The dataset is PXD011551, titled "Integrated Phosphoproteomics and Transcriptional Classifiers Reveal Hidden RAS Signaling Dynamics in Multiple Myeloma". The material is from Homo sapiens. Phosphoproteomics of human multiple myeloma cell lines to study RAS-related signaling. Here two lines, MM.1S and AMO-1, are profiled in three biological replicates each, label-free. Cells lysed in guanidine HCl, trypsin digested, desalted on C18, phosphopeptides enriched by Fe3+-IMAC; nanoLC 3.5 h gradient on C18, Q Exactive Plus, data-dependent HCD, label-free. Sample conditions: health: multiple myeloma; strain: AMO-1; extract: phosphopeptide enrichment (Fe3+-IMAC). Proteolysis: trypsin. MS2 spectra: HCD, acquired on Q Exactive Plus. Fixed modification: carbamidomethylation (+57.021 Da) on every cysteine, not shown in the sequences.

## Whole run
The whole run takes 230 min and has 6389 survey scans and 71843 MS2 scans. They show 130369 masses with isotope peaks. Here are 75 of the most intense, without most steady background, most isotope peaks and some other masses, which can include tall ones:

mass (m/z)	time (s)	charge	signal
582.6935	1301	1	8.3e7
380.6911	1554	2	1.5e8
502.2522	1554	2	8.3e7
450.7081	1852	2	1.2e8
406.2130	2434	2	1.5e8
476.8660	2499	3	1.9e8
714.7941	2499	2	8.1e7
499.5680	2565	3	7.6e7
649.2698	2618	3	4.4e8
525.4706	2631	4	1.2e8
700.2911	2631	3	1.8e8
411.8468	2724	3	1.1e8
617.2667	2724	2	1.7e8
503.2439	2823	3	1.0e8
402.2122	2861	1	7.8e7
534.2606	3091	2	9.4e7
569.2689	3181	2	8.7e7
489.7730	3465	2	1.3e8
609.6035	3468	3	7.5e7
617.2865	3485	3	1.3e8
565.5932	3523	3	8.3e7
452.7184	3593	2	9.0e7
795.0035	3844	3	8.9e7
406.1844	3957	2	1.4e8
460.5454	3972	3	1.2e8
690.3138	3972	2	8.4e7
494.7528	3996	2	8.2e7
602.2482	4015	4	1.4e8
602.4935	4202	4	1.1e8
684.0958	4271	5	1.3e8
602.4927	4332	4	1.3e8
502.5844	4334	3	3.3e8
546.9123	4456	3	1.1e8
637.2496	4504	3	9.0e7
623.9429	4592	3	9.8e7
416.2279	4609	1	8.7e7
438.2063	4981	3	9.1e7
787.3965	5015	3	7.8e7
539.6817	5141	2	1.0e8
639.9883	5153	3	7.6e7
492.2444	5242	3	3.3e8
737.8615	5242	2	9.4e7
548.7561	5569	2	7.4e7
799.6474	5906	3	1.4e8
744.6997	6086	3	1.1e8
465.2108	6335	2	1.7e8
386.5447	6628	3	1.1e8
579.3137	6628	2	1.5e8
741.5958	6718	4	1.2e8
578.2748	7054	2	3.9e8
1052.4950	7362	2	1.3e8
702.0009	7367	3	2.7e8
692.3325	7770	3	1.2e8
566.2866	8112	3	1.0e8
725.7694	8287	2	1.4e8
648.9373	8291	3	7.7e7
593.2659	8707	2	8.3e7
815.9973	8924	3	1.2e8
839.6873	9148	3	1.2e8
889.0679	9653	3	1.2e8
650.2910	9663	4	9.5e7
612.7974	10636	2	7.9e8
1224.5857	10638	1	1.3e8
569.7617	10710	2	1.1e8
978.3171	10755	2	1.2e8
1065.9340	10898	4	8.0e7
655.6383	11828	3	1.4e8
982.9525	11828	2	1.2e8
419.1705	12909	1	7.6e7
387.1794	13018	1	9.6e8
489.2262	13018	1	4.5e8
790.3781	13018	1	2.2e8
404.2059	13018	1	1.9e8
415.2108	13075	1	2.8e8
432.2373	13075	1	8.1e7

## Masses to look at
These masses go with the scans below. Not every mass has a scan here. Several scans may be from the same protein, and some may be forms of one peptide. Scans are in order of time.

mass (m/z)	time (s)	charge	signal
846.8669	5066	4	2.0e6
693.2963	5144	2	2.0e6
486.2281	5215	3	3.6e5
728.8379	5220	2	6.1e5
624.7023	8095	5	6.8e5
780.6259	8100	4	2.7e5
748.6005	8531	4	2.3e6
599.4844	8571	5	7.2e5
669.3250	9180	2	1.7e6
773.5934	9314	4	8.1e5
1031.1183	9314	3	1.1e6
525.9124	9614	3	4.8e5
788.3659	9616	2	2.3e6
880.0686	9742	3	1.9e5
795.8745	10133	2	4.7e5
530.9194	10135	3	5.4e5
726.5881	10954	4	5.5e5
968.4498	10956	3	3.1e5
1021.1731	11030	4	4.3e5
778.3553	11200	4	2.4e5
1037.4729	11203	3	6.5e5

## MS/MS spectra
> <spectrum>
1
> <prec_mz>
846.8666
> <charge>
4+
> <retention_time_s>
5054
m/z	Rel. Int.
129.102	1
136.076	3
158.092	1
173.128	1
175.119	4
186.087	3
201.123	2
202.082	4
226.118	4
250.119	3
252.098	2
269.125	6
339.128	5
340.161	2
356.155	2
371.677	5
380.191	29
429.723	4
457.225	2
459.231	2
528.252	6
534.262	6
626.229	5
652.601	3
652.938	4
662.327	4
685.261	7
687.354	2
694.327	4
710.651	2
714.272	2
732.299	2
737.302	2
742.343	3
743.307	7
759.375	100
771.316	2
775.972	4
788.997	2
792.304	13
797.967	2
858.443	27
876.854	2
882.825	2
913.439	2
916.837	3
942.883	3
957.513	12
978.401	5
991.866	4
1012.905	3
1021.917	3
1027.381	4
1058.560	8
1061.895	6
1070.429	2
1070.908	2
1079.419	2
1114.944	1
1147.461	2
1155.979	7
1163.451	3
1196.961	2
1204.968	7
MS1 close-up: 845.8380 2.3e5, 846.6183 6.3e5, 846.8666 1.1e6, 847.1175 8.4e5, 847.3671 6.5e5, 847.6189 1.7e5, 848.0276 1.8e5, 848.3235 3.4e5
Labelled peaks: none made
Best match: unidentified

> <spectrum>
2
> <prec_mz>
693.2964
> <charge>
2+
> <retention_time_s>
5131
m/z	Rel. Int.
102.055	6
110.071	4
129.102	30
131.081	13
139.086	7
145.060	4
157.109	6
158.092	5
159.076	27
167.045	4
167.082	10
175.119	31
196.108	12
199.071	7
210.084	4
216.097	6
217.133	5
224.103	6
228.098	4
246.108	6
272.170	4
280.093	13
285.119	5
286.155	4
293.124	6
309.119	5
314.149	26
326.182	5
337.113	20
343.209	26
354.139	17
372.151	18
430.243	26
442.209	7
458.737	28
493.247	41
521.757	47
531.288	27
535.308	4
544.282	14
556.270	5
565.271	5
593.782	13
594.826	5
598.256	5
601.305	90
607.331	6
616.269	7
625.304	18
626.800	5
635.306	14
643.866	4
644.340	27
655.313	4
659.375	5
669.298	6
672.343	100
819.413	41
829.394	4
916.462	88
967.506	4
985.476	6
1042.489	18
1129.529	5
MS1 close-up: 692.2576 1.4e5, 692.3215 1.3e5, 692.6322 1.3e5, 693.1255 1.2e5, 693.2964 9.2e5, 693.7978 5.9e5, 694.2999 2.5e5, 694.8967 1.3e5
Labelled peaks:
y1 +R: 175.119
y3 +PA: 343.209
y4 +S: 430.243
y5 +N: 544.282
y6 +G: 601.305
y7 +A: 672.343
y8 +F: 819.413
y9 +P: 916.462
y9^2+: 458.737
b2 +TG: 159.076
b3 +S: 246.108
y1-18: 157.109
y1-17: 158.092
y3-17: 326.182
y7-17: 655.313
y10-98: 985.476
y10-98^2+: 493.247
y11-98^2+: 521.757
y12-98: 1129.529
y12-98^2+: 565.271
y13-98^2+: 593.782
b3-18: 228.098
b4-18: 285.119
b5-98: 372.151
b7-98: 616.269
a2: 131.081
GS internal: 145.060
Best match: TGSGS(ph)PFAGNSPAR, almost certain
From: Zinc finger CCCH domain-containing protein 4 (ZC3H4, Q9UPT8)

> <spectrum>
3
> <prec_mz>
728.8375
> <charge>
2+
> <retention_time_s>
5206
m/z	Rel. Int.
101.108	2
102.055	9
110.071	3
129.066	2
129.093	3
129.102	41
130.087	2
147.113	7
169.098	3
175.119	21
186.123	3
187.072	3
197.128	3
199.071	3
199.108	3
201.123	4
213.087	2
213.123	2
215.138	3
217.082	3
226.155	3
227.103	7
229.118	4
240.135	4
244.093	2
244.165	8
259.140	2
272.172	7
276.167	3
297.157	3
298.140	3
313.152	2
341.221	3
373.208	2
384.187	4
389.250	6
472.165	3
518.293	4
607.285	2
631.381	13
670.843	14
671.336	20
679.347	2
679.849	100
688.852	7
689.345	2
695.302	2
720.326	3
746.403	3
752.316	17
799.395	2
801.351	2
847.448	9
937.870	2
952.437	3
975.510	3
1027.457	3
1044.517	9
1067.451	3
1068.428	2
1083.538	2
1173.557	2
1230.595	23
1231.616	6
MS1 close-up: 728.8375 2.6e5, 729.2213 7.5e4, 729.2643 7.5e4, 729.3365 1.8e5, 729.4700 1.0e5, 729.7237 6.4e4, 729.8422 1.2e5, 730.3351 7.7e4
Labelled peaks:
y1 +R: 175.119
y2 +T: 276.167
y3 +I: 389.250
y4 +E: 518.293
y5 +I: 631.381
y6 +D: 746.403
y7 +T: 847.448
y8 +Q: 975.510
b2 +KG: 186.123
b9: 1068.428
y2-17: 259.140
y9-98: 1044.517
y10-98: 1173.557
y11-98: 1230.595
b2-17: 169.098
b3-18: 297.157
b3-17: 298.140
b4-98: 384.187
b10-98: 1083.538
a1: 101.108
precursor-98^2+: 679.849
precursor-17^2+: 720.326
GE internal: 187.072
IT-18 internal: 197.128
TD-18 internal: 199.071
DI-28 internal: 201.123
IT internal: 215.138
TD internal: 217.082
DI internal: 229.118
imm E: 102.055
Best match: KGES(ph)QTDIEITR, almost certain
From: T-complex protein 1 subunit gamma (CCT3, P49368)

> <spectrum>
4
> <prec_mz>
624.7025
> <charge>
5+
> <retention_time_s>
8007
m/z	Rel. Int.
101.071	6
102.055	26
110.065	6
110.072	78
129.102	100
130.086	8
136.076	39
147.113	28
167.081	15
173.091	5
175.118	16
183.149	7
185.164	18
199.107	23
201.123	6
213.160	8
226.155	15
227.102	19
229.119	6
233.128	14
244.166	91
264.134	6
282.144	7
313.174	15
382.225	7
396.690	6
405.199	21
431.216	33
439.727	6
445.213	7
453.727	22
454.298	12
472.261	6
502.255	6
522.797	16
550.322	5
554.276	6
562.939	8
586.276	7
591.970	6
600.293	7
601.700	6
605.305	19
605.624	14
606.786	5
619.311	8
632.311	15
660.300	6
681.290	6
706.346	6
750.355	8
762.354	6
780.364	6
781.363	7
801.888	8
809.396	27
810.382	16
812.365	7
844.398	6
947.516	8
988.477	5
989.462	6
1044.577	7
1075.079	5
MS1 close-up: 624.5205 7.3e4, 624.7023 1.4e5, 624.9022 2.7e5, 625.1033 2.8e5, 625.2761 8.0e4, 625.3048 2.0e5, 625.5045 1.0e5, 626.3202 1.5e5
Labelled peaks:
y1 +K: 147.113
y2 +P: 244.166
y4 +PL: 454.298
y7^2+ +HAT: 382.225
y9 +PS: 947.516
y10 +P: 1044.577
y10^2+: 522.797
y17^3+: 619.311
y1-18: 129.102
y1-17: 130.086
y2-18: 226.155
b6-98: 809.396
b6-98^2+: 405.199
b7-98^2+: 453.727
b8-98^2+: 502.255
b16-98^2+: 989.462
AT internal: 173.091
TP internal: 199.107
PPS-18 internal: 264.134
PPS internal: 282.144
imm Q: 101.071
imm E: 102.055
imm H: 110.072
imm Y: 136.076
Best match: KYREYS(ph)PPYAPSHQQYPPSHATPLPK, highly likely
From: Zinc finger CCCH domain-containing protein 4 (ZC3H4, Q9UPT8)

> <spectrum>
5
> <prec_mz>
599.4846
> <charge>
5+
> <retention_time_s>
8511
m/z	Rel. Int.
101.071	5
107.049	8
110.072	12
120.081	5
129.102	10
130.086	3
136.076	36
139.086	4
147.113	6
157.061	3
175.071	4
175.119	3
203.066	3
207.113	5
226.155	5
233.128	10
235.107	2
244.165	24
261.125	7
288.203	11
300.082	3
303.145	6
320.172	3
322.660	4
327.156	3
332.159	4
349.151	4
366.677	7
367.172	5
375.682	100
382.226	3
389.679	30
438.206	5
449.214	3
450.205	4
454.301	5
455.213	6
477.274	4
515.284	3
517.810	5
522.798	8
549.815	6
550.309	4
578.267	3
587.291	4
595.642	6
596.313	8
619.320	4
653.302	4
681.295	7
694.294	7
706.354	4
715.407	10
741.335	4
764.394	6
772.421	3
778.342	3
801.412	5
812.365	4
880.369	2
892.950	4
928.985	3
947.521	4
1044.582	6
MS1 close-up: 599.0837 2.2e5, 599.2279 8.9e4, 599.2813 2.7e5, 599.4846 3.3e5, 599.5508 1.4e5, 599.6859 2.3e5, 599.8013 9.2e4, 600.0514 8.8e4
Labelled peaks:
y1 +K: 147.113
y2 +P: 244.165
y4 +PL: 454.301
y7^2+ +HAT: 382.226
y10 +PPS: 1044.582
y10^2+: 522.798
y16^2+: 892.950
y16^3+: 595.642
y17^3+ +A: 619.320
b2 +YR: 320.172
b3 +E: 449.214
y1-18: 129.102
y1-17: 130.086
y2-18: 226.155
b2-17: 303.145
b5-98: 681.295
b6-98^2+: 389.679
b7-98^2+: 438.206
PYA internal: 332.159
PSHQQ internal: 578.267
PYAPSH internal: 653.302
PSHQQY internal: 741.335
imm Q: 101.071
imm H: 110.072
imm Y: 136.076
Best match: YREYS(ph)PPYAPSHQQYPPSHATPLPK at M+2, highly likely
From: Zinc finger CCCH domain-containing protein 4 (ZC3H4, Q9UPT8)

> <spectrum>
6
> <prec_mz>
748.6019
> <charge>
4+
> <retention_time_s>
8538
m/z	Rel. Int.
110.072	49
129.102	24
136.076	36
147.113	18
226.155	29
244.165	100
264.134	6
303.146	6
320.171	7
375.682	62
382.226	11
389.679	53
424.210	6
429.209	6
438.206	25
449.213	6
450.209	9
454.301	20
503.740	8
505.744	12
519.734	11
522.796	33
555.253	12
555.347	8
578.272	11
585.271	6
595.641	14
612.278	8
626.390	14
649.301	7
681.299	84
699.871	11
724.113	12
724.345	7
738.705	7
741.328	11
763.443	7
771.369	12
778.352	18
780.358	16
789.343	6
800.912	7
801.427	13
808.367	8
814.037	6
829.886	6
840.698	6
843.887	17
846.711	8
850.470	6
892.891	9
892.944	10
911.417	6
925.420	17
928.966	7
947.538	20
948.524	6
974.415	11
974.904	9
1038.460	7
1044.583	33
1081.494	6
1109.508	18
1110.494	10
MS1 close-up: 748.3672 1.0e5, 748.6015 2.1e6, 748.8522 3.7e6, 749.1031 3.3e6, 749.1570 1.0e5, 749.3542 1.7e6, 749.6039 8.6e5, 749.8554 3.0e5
Against scan 4, the neutral mass is about 128.10 Da lighter. Shared peaks include scan 4's y1, y2, y4, y7^2+, y9, y10 and y10^2+.
Labelled peaks:
y1 +K: 147.113
y2 +P: 244.165
y4 +PL: 454.301
y5 +T: 555.347
y6 +A: 626.390
y7 +H: 763.443
y7^2+: 382.226
y8 +S: 850.470
y9 +P: 947.538
y10 +P: 1044.583
y10^2+: 522.796
y14^2+: 800.912
y16^2+ +PS: 892.944
y16^3+: 595.641
b2 +YR: 320.171
b3 +E: 449.213
b4 +Y: 612.278
b14^2+: 892.891
b15^2+ +Y: 974.415
b19^3+: 789.343
b21^3+ +AT: 846.711
y1-18: 129.102
y2-18: 226.155
b2-17: 303.146
b5-98: 681.299
b6-98: 778.352
b6-98^2+: 389.679
b7-98^2+: 438.206
b8-98: 1038.460
b8-98^2+: 519.734
b9-98: 1109.508
b9-98^2+: 555.253
b14-98^2+: 843.887
b15-98^2+: 925.420
precursor-98^4+: 724.113
PSHQ internal: 450.209
PSHQQ internal: 578.272
PSHQQY internal: 741.328
imm H: 110.072
imm Y: 136.076
Best match: YREYS(ph)PPYAPSHQQYPPSHATPLPK, almost certain
From: Zinc finger CCCH domain-containing protein 4 (ZC3H4, Q9UPT8)

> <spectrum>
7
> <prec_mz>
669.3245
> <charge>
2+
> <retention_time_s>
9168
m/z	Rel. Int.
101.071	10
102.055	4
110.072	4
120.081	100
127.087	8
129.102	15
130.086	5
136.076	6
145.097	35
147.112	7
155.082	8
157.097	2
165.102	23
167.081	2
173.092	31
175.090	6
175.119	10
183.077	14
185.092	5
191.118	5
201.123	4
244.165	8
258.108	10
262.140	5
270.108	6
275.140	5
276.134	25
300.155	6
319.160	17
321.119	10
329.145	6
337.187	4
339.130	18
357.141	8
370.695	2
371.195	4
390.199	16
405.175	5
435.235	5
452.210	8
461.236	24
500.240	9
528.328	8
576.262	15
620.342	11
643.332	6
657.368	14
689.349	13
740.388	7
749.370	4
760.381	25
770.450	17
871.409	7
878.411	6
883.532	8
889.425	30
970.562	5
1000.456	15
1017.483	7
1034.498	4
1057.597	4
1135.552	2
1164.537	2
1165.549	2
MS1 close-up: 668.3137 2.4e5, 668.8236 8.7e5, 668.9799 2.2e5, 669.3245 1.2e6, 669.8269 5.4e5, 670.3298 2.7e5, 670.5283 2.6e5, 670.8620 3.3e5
Labelled peaks:
y1 +K: 147.112
y2 +D: 262.140
y3 +G: 319.160
y4 +A: 390.199
y5 +A: 461.236
y6 +D: 576.262
y7 +L: 689.349
y8 +A: 760.381
y9 +E: 889.425
y10 +Q: 1017.483
b2 +TA: 173.092
y1-18: 129.102
y1-17: 130.086
y9-18: 871.409
y10-18^2+: 500.240
b2-18: 155.082
a2: 145.097
QE internal: 258.108
FQ internal: 276.134
ALD internal: 300.155
QEA internal: 329.145
ALDA internal: 371.195
FQE internal: 405.175
imm Q: 101.071
imm E: 102.055
imm F: 120.081
Best match: TAFQEALDAAGDK at M+1, highly likely
From: Thioredoxin (TXN, P10599)

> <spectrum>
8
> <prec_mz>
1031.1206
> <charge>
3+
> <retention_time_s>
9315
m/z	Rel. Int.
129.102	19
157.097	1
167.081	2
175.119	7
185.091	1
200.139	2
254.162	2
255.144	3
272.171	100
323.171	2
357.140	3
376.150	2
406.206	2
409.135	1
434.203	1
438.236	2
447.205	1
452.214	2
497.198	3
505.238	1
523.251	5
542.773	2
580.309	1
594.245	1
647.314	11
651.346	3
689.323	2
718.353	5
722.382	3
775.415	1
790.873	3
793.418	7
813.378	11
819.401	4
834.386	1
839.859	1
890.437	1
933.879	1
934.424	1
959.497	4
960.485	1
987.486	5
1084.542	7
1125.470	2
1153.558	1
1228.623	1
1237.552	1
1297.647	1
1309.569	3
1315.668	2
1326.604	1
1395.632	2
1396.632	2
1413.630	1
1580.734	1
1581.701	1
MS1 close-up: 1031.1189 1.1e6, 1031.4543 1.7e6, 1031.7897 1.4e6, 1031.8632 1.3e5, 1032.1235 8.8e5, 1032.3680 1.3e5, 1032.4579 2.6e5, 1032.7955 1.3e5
Labelled peaks:
y1 +R: 175.119
y2 +P: 272.171
y5 +PYD: 647.314
y6 +A: 718.353
y7 +T: 819.401
y8 +A: 890.437
y9 +P: 987.486
y10 +P: 1084.542
y10^2+: 542.773
y16^2+: 839.859
b8: 722.382
b9 +A: 793.418
b14: 1326.604
b15 +S: 1413.630
y2-18: 254.162
y2-17: 255.144
y11-98: 1153.558
y16-98: 1580.734
y16-98^2+: 790.873
y17-98^2+: 834.386
b9-18: 775.415
b11-98: 959.497
b13-18: 1237.552
b14-98: 1228.623
b14-17: 1309.569
b15-98: 1315.668
b15-18: 1395.632
SP-28 internal: 157.097
SP-18 internal: 167.081
SP internal: 185.091
AK internal: 200.139
PGPA internal: 323.171
PSGD internal: 357.140
PYD internal: 376.150
PPATA internal: 438.236
PGPAE internal: 452.214
PGPAEA internal: 523.251
b15-18 isotope: 1396.632
Best match: AAKPGPAEAPS(ph)PTASPSGDAS(ph)PPATAPYDPR, highly likely
From: Zinc finger CCCH domain-containing protein 4 (ZC3H4, Q9UPT8)

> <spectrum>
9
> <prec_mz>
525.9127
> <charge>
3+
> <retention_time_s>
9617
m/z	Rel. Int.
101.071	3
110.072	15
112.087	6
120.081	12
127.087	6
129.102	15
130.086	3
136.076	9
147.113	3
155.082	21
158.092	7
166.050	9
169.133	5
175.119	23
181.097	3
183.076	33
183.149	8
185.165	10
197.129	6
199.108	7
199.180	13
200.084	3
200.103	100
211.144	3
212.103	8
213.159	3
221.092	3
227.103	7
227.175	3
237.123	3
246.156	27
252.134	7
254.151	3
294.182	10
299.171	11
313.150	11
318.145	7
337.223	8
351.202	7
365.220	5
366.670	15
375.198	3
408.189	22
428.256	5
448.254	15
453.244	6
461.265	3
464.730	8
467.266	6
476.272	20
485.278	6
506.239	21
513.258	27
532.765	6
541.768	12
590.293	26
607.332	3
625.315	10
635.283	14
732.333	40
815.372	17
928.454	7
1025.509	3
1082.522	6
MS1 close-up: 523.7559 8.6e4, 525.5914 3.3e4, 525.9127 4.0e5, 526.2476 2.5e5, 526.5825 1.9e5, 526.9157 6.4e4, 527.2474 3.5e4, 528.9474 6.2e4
Labelled peaks:
y1 +R: 175.119
y2 +A: 246.156
y3 +E: 375.198
y4 +M: 506.239
y5 +E: 635.283
y5^2+: 318.145
y6 +P: 732.333
y6^2+: 366.670
b2 +AQ: 200.103
b3 +V: 299.171
b5 +PG: 453.244
y1-17: 158.092
y7-98: 815.372
y7-98^2+: 408.189
y8-98: 928.454
y8-98^2+: 464.730
y9-98: 1025.509
y9-98^2+: 513.258
y10-98: 1082.522
y10-98^2+: 541.768
y11-98^2+: 590.293
b2-17: 183.076
PG-28 internal: 127.087
PG internal: 155.082
VP-28 internal: 169.133
PL-28 internal: 183.149
VP internal: 197.129
PE-28 internal: 199.108
PL internal: 211.144
PE internal: 227.103
PGP internal: 252.134
VPG internal: 254.151
VPGP internal: 351.202
PGPL internal: 365.220
imm Q: 101.071
imm R-17: 112.087
Best match: AQVPGPLT(ph)PEMEAR, almost certain
From: tRNA endonuclease ANKZF1 (ANKZF1, Q9H8Y5)

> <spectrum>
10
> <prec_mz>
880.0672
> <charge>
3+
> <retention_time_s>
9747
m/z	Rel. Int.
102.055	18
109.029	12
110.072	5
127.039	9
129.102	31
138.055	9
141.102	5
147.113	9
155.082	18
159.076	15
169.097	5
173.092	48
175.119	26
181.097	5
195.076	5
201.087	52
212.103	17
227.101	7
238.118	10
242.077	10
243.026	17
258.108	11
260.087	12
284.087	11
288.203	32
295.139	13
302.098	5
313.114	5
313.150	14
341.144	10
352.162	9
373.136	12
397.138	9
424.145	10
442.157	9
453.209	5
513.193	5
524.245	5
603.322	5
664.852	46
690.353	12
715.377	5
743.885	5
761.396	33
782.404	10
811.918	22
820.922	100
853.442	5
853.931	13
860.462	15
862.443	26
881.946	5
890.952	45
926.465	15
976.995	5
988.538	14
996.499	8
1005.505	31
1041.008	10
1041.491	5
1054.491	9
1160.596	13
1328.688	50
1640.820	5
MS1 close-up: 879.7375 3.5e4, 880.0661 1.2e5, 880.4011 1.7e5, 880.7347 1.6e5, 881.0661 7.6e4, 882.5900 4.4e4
Labelled peaks:
y1 +R: 175.119
y2 +L: 288.203
y4 +WE: 603.322
y5 +S: 690.353
y6 +A: 761.396
y7 +V: 860.462
y10 +GDK: 1160.596
y12 +PA: 1328.688
y12^2+: 664.852
y13^2+ +T: 715.377
y14^2+ +G: 743.885
y16 +PG: 1640.820
y16^2+: 820.922
y21^2+: 1054.491
b2 +AE: 201.087
b3 +G: 258.108
b4 +D: 373.136
y16-18^2+: 811.918
y17-98^2+: 862.443
y18-98^2+: 890.952
y19-98^2+: 926.465
y20-98^2+: 976.995
y21-98^2+: 1005.505
y22-98^2+: 1041.008
b5-18: 442.157
b6-18: 513.193
a2: 173.092
PA-28 internal: 141.102
PG internal: 155.082
SA internal: 159.076
PA internal: 169.097
PGG internal: 212.103
GDS-18 internal: 242.077
GDS internal: 260.087
EGD-18 internal: 284.087
EGD internal: 302.098
PGGT internal: 313.150
PAGD internal: 341.144
imm E: 102.055
Best match: AEGDSAGTAGT(ph)PGGTPAGDKVASWELR, almost certain
From: SWI/SNF-related matrix-associated actin-dependent regulator of chromatin subfamily D member 2 (SMARCD2, Q92925)

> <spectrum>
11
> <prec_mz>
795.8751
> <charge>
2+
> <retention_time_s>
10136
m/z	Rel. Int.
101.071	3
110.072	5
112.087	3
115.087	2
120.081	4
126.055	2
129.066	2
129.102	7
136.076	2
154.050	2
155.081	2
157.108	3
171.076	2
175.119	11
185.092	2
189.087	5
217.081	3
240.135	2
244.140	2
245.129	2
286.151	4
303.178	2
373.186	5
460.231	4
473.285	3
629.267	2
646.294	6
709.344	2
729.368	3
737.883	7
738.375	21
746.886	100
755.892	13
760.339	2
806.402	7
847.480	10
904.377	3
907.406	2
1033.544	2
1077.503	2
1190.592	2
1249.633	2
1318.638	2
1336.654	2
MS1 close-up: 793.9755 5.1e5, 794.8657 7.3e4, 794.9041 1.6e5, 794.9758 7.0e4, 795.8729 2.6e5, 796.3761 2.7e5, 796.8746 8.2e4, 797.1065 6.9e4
Labelled peaks:
y1 +R: 175.119
y2 +Q: 303.178
y4 +GI: 473.285
y7 +NFI: 847.480
y9 +AD: 1033.544
b2 +RS: 244.140
y1-18: 157.108
y2-17: 286.151
y11-98: 1249.633
y12-98: 1336.654
b4-98: 460.231
b6-98: 646.294
b7-98: 760.339
b8-98: 907.406
b10-98: 1077.503
b11-98: 1190.592
precursor-98^2+: 746.886
imm Q: 101.071
imm R-17: 112.087
imm F: 120.081
Best match: RSFS(ph)ADNFIGIQR, highly likely
From: Cyclin-Y-like protein 1 (CCNYL1, Q8N7R7)

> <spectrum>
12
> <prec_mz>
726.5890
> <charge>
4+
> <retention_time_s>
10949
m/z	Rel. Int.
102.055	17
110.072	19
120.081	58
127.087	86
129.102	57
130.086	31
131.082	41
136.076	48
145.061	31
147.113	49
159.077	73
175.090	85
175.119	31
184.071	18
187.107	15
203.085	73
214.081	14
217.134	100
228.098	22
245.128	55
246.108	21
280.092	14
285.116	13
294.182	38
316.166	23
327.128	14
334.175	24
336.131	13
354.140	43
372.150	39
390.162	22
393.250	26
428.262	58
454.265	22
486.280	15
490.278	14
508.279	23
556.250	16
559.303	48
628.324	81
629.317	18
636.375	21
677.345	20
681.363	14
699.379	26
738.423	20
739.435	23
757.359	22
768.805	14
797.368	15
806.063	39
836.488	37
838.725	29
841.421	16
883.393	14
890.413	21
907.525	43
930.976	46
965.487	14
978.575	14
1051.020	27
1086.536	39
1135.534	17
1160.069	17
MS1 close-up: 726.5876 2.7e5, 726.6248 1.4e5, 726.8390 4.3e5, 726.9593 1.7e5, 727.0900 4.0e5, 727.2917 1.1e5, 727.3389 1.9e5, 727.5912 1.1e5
Labelled peaks:
y1 +K: 147.113
y2 +F: 294.182
y3 +V: 393.250
y4 +D: 508.279
y5 +K: 636.375
y7 +SL: 836.488
y8 +A: 907.525
y8^2+: 454.265
y9 +A: 978.575
y17^2+: 930.976
y21^2+: 1135.534
y21^3+: 757.359
y23^3+ +PF: 838.725
b2 +TG: 159.077
b3 +S: 246.108
b5 +GS: 390.162
y1-18: 129.102
y1-17: 130.086
y18-98^2+: 965.487
y20-98^2+: 1051.020
y21-98^2+: 1086.536
y22-98^2+: 1160.069
b3-18: 228.098
b4-18: 285.116
b5-18: 372.150
b16-17^2+: 768.805
a2: 131.082
PFA internal: 316.166
imm E: 102.055
imm F: 120.081
Best match: TGSGSPFAGNS(ph)PAREGEQDAASLKDVFK, almost certain
From: Zinc finger CCCH domain-containing protein 4 (ZC3H4, Q9UPT8)

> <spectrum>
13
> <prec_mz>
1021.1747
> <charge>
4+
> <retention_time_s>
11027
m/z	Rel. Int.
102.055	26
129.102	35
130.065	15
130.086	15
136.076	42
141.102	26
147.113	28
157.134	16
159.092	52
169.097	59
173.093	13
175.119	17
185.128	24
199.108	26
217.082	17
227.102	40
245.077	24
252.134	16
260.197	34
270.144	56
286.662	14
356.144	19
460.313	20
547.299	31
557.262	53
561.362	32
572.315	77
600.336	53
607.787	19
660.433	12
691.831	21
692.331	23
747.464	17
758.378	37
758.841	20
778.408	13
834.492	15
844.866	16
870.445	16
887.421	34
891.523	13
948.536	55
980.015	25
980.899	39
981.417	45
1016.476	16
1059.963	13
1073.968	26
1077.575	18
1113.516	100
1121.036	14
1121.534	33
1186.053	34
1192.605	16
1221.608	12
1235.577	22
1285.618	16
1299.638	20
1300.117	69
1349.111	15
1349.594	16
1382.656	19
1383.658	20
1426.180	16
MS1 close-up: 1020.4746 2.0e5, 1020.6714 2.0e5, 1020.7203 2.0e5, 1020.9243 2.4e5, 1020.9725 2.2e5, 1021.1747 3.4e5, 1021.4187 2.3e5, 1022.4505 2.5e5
Labelled peaks:
y1 +K: 147.113
y2 +L: 260.197
y4 +SI: 460.313
y5 +T: 561.362
y6 +V: 660.433
y7 +S: 747.464
y8 +S: 834.492
y9 +G: 891.523
y10 +G: 948.536
y11 +E: 1077.575
y12 +D: 1192.605
b2 +LA: 185.128
b13^2+: 758.841
b15^2+ +GD: 844.866
b19^2+: 1073.968
y1-18: 129.102
y1-17: 130.086
a2: 157.134
imm E: 102.055
imm Y: 136.076
imm W: 159.092
Best match: LAESSKQDRENEEGDTGNWYS(ph)S(ph)DEDEGGSSVTSILK at M+2, about even / LAESSKQDRENEEGDTGNWY(ph)S(ph)SDEDEGGSSVTSILK at M+2, less likely / LAESSKQDRENEEGDTGNWY(ph)SS(ph)DEDEGGSSVTSILK at M+2, less likely
From: Zinc finger CCCH domain-containing protein 4 (ZC3H4, Q9UPT8)

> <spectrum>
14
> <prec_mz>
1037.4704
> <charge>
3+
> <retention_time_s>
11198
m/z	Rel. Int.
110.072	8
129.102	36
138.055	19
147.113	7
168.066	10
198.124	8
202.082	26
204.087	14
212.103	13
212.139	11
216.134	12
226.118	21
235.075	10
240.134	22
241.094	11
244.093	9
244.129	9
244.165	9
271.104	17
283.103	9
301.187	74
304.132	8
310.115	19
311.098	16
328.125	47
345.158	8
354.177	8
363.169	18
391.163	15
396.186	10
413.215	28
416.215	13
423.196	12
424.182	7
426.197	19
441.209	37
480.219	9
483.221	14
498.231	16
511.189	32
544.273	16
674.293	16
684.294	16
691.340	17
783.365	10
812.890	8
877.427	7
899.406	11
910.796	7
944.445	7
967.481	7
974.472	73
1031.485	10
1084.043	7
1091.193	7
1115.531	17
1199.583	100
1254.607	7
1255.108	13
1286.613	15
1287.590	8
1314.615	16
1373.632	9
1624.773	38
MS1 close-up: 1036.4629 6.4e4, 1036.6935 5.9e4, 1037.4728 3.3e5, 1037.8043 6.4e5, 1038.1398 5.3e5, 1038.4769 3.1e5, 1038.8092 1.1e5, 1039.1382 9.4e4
Labelled peaks:
y1 +K: 147.113
y2 +P: 244.165
y3 +G: 301.187
y4 +D: 416.215
y5 +Q: 544.273
y6 +F: 691.340
y7 +W: 877.427
y8 +P: 974.472
y10 +PQ: 1199.583
y11 +D: 1314.615
y14 +PNV: 1624.773
y14^2+: 812.890
y20^2+: 1115.531
y24^2+: 1286.613
b2 +SN: 202.082
y1-18: 129.102
y24-64^2+: 1254.607
b3-98: 271.104
b4-98: 328.125
b5-98: 441.209
b6-98: 498.231
b8-98: 684.294
b9-98: 783.365
PQ-28 internal: 198.124
PN internal: 212.103
SK internal: 216.134
PQ internal: 226.118
M(ox)S internal: 235.075
QD internal: 244.093
VSG internal: 244.129
GVM(ox) internal: 304.132
M(ox)SK-18 internal: 345.158
M(ox)SK internal: 363.169
FQD internal: 391.163
PNVD internal: 426.197
PWFQD internal: 674.293
y24-64^2+ isotope: 1255.108
Best match: SNS(ph)GLGGEVSGVM(ox)SKPNVDPQPWFQDGPK, highly likely / S(ph)NSGLGGEVSGVM(ox)SKPNVDPQPWFQDGPK, less likely
From: LIM domain-containing protein 1 (LIMD1, Q9UGP4)

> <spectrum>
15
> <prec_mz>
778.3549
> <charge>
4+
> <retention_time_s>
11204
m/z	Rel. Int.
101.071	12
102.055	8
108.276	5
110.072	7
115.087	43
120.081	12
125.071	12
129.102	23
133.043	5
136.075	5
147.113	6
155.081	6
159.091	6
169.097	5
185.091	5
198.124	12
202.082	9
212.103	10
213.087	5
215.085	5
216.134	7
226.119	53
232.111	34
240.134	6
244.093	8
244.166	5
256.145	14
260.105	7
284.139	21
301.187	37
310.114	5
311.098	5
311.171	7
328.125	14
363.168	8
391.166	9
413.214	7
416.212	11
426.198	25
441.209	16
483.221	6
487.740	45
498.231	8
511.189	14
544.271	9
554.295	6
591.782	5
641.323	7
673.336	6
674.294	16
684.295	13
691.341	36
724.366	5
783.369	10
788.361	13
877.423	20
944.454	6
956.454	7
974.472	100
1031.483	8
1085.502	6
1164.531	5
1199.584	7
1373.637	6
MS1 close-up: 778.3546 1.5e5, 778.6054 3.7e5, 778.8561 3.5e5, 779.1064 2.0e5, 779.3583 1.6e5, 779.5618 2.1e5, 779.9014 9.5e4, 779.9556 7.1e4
The same neutral mass as scan 14, in a different charge state and at about the same time. Recurring here: scan 14's y2, y3, y4, y5, y6, y7, y8 and y10.
Labelled peaks:
y1 +K: 147.113
y2 +P: 244.166
y3 +G: 301.187
y4 +D: 416.212
y5 +Q: 544.271
y6 +F: 691.341
y7 +W: 877.423
y8 +P: 974.472
y8^2+: 487.740
y10 +PQ: 1199.584
b2 +SN: 202.082
y1-18: 129.102
y6-18: 673.336
y8-18: 956.454
y9-17: 1085.502
y10-17^2+: 591.782
b4-98: 328.125
b5-98: 441.209
b6-98: 498.231
b8-98: 684.295
b9-98: 783.369
GP internal: 155.081
DP-28 internal: 185.091
PQ-28 internal: 198.124
PN internal: 212.103
DP internal: 213.087
SK internal: 216.134
PQ internal: 226.119
QD internal: 244.093
PW-28 internal: 256.145
PW internal: 284.139
PNV internal: 311.171
M(ox)SK internal: 363.168
SGVM(ox) internal: 391.166
PNVD internal: 426.198
PWFQD internal: 674.294
imm Q: 101.071
imm E: 102.055
imm F: 120.081
imm W: 159.091
Best match: SNS(ph)GLGGEVSGVM(ox)SKPNVDPQPWFQDGPK, more likely than not / S(ph)NSGLGGEVSGVM(ox)SKPNVDPQPWFQDGPK, less likely
From: LIM domain-containing protein 1 (LIMD1, Q9UGP4)

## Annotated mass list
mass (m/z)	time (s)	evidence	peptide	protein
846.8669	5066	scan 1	no label	-
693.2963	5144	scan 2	TGSGS(ph)PFAGNSPAR	ZC3H4
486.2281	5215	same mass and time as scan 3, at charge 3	KGES(ph)QTDIEITR	CCT3
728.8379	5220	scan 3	KGES(ph)QTDIEITR	CCT3
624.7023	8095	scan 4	KYREYS(ph)PPYAPSHQQYPPSHATPLPK	ZC3H4
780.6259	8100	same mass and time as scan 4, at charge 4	KYREYS(ph)PPYAPSHQQYPPSHATPLPK	ZC3H4
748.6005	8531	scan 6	YREYS(ph)PPYAPSHQQYPPSHATPLPK	ZC3H4
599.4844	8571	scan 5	YREYS(ph)PPYAPSHQQYPPSHATPLPK at M+2	ZC3H4
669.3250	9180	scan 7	TAFQEALDAAGDK at M+1	TXN
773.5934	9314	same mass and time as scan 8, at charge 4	AAKPGPAEAPS(ph)PTASPSGDAS(ph)PPATAPYDPR	ZC3H4
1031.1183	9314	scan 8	AAKPGPAEAPS(ph)PTASPSGDAS(ph)PPATAPYDPR	ZC3H4
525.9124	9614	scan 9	AQVPGPLT(ph)PEMEAR	ANKZF1
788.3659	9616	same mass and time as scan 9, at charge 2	AQVPGPLT(ph)PEMEAR	ANKZF1
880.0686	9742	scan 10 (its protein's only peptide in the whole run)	AEGDSAGTAGT(ph)PGGTPAGDKVASWELR	SMARCD2 (rests on one peptide)
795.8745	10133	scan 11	RSFS(ph)ADNFIGIQR	CCNYL1
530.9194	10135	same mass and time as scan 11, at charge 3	RSFS(ph)ADNFIGIQR	CCNYL1
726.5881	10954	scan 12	TGSGSPFAGNS(ph)PAREGEQDAASLKDVFK	ZC3H4
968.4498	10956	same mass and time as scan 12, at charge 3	TGSGSPFAGNS(ph)PAREGEQDAASLKDVFK	ZC3H4
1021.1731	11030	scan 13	LAESSKQDRENEEGDTGNWYS(ph)S(ph)DEDEGGSSVTSILK at M+2 (site uncertain)	ZC3H4
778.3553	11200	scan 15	SNS(ph)GLGGEVSGVM(ox)SKPNVDPQPWFQDGPK (site uncertain)	LIMD1
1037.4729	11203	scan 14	SNS(ph)GLGGEVSGVM(ox)SKPNVDPQPWFQDGPK (site uncertain)	LIMD1

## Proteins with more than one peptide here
- Scans 2, 4, 5, 6, 8, 12 and 13: 6 peptides of Zinc finger CCCH domain-containing protein 4 (ZC3H4, Q9UPT8). These scans cover residues 154-179, 787-822, 1094-1124 and 1265-1292 of its 1303 residues.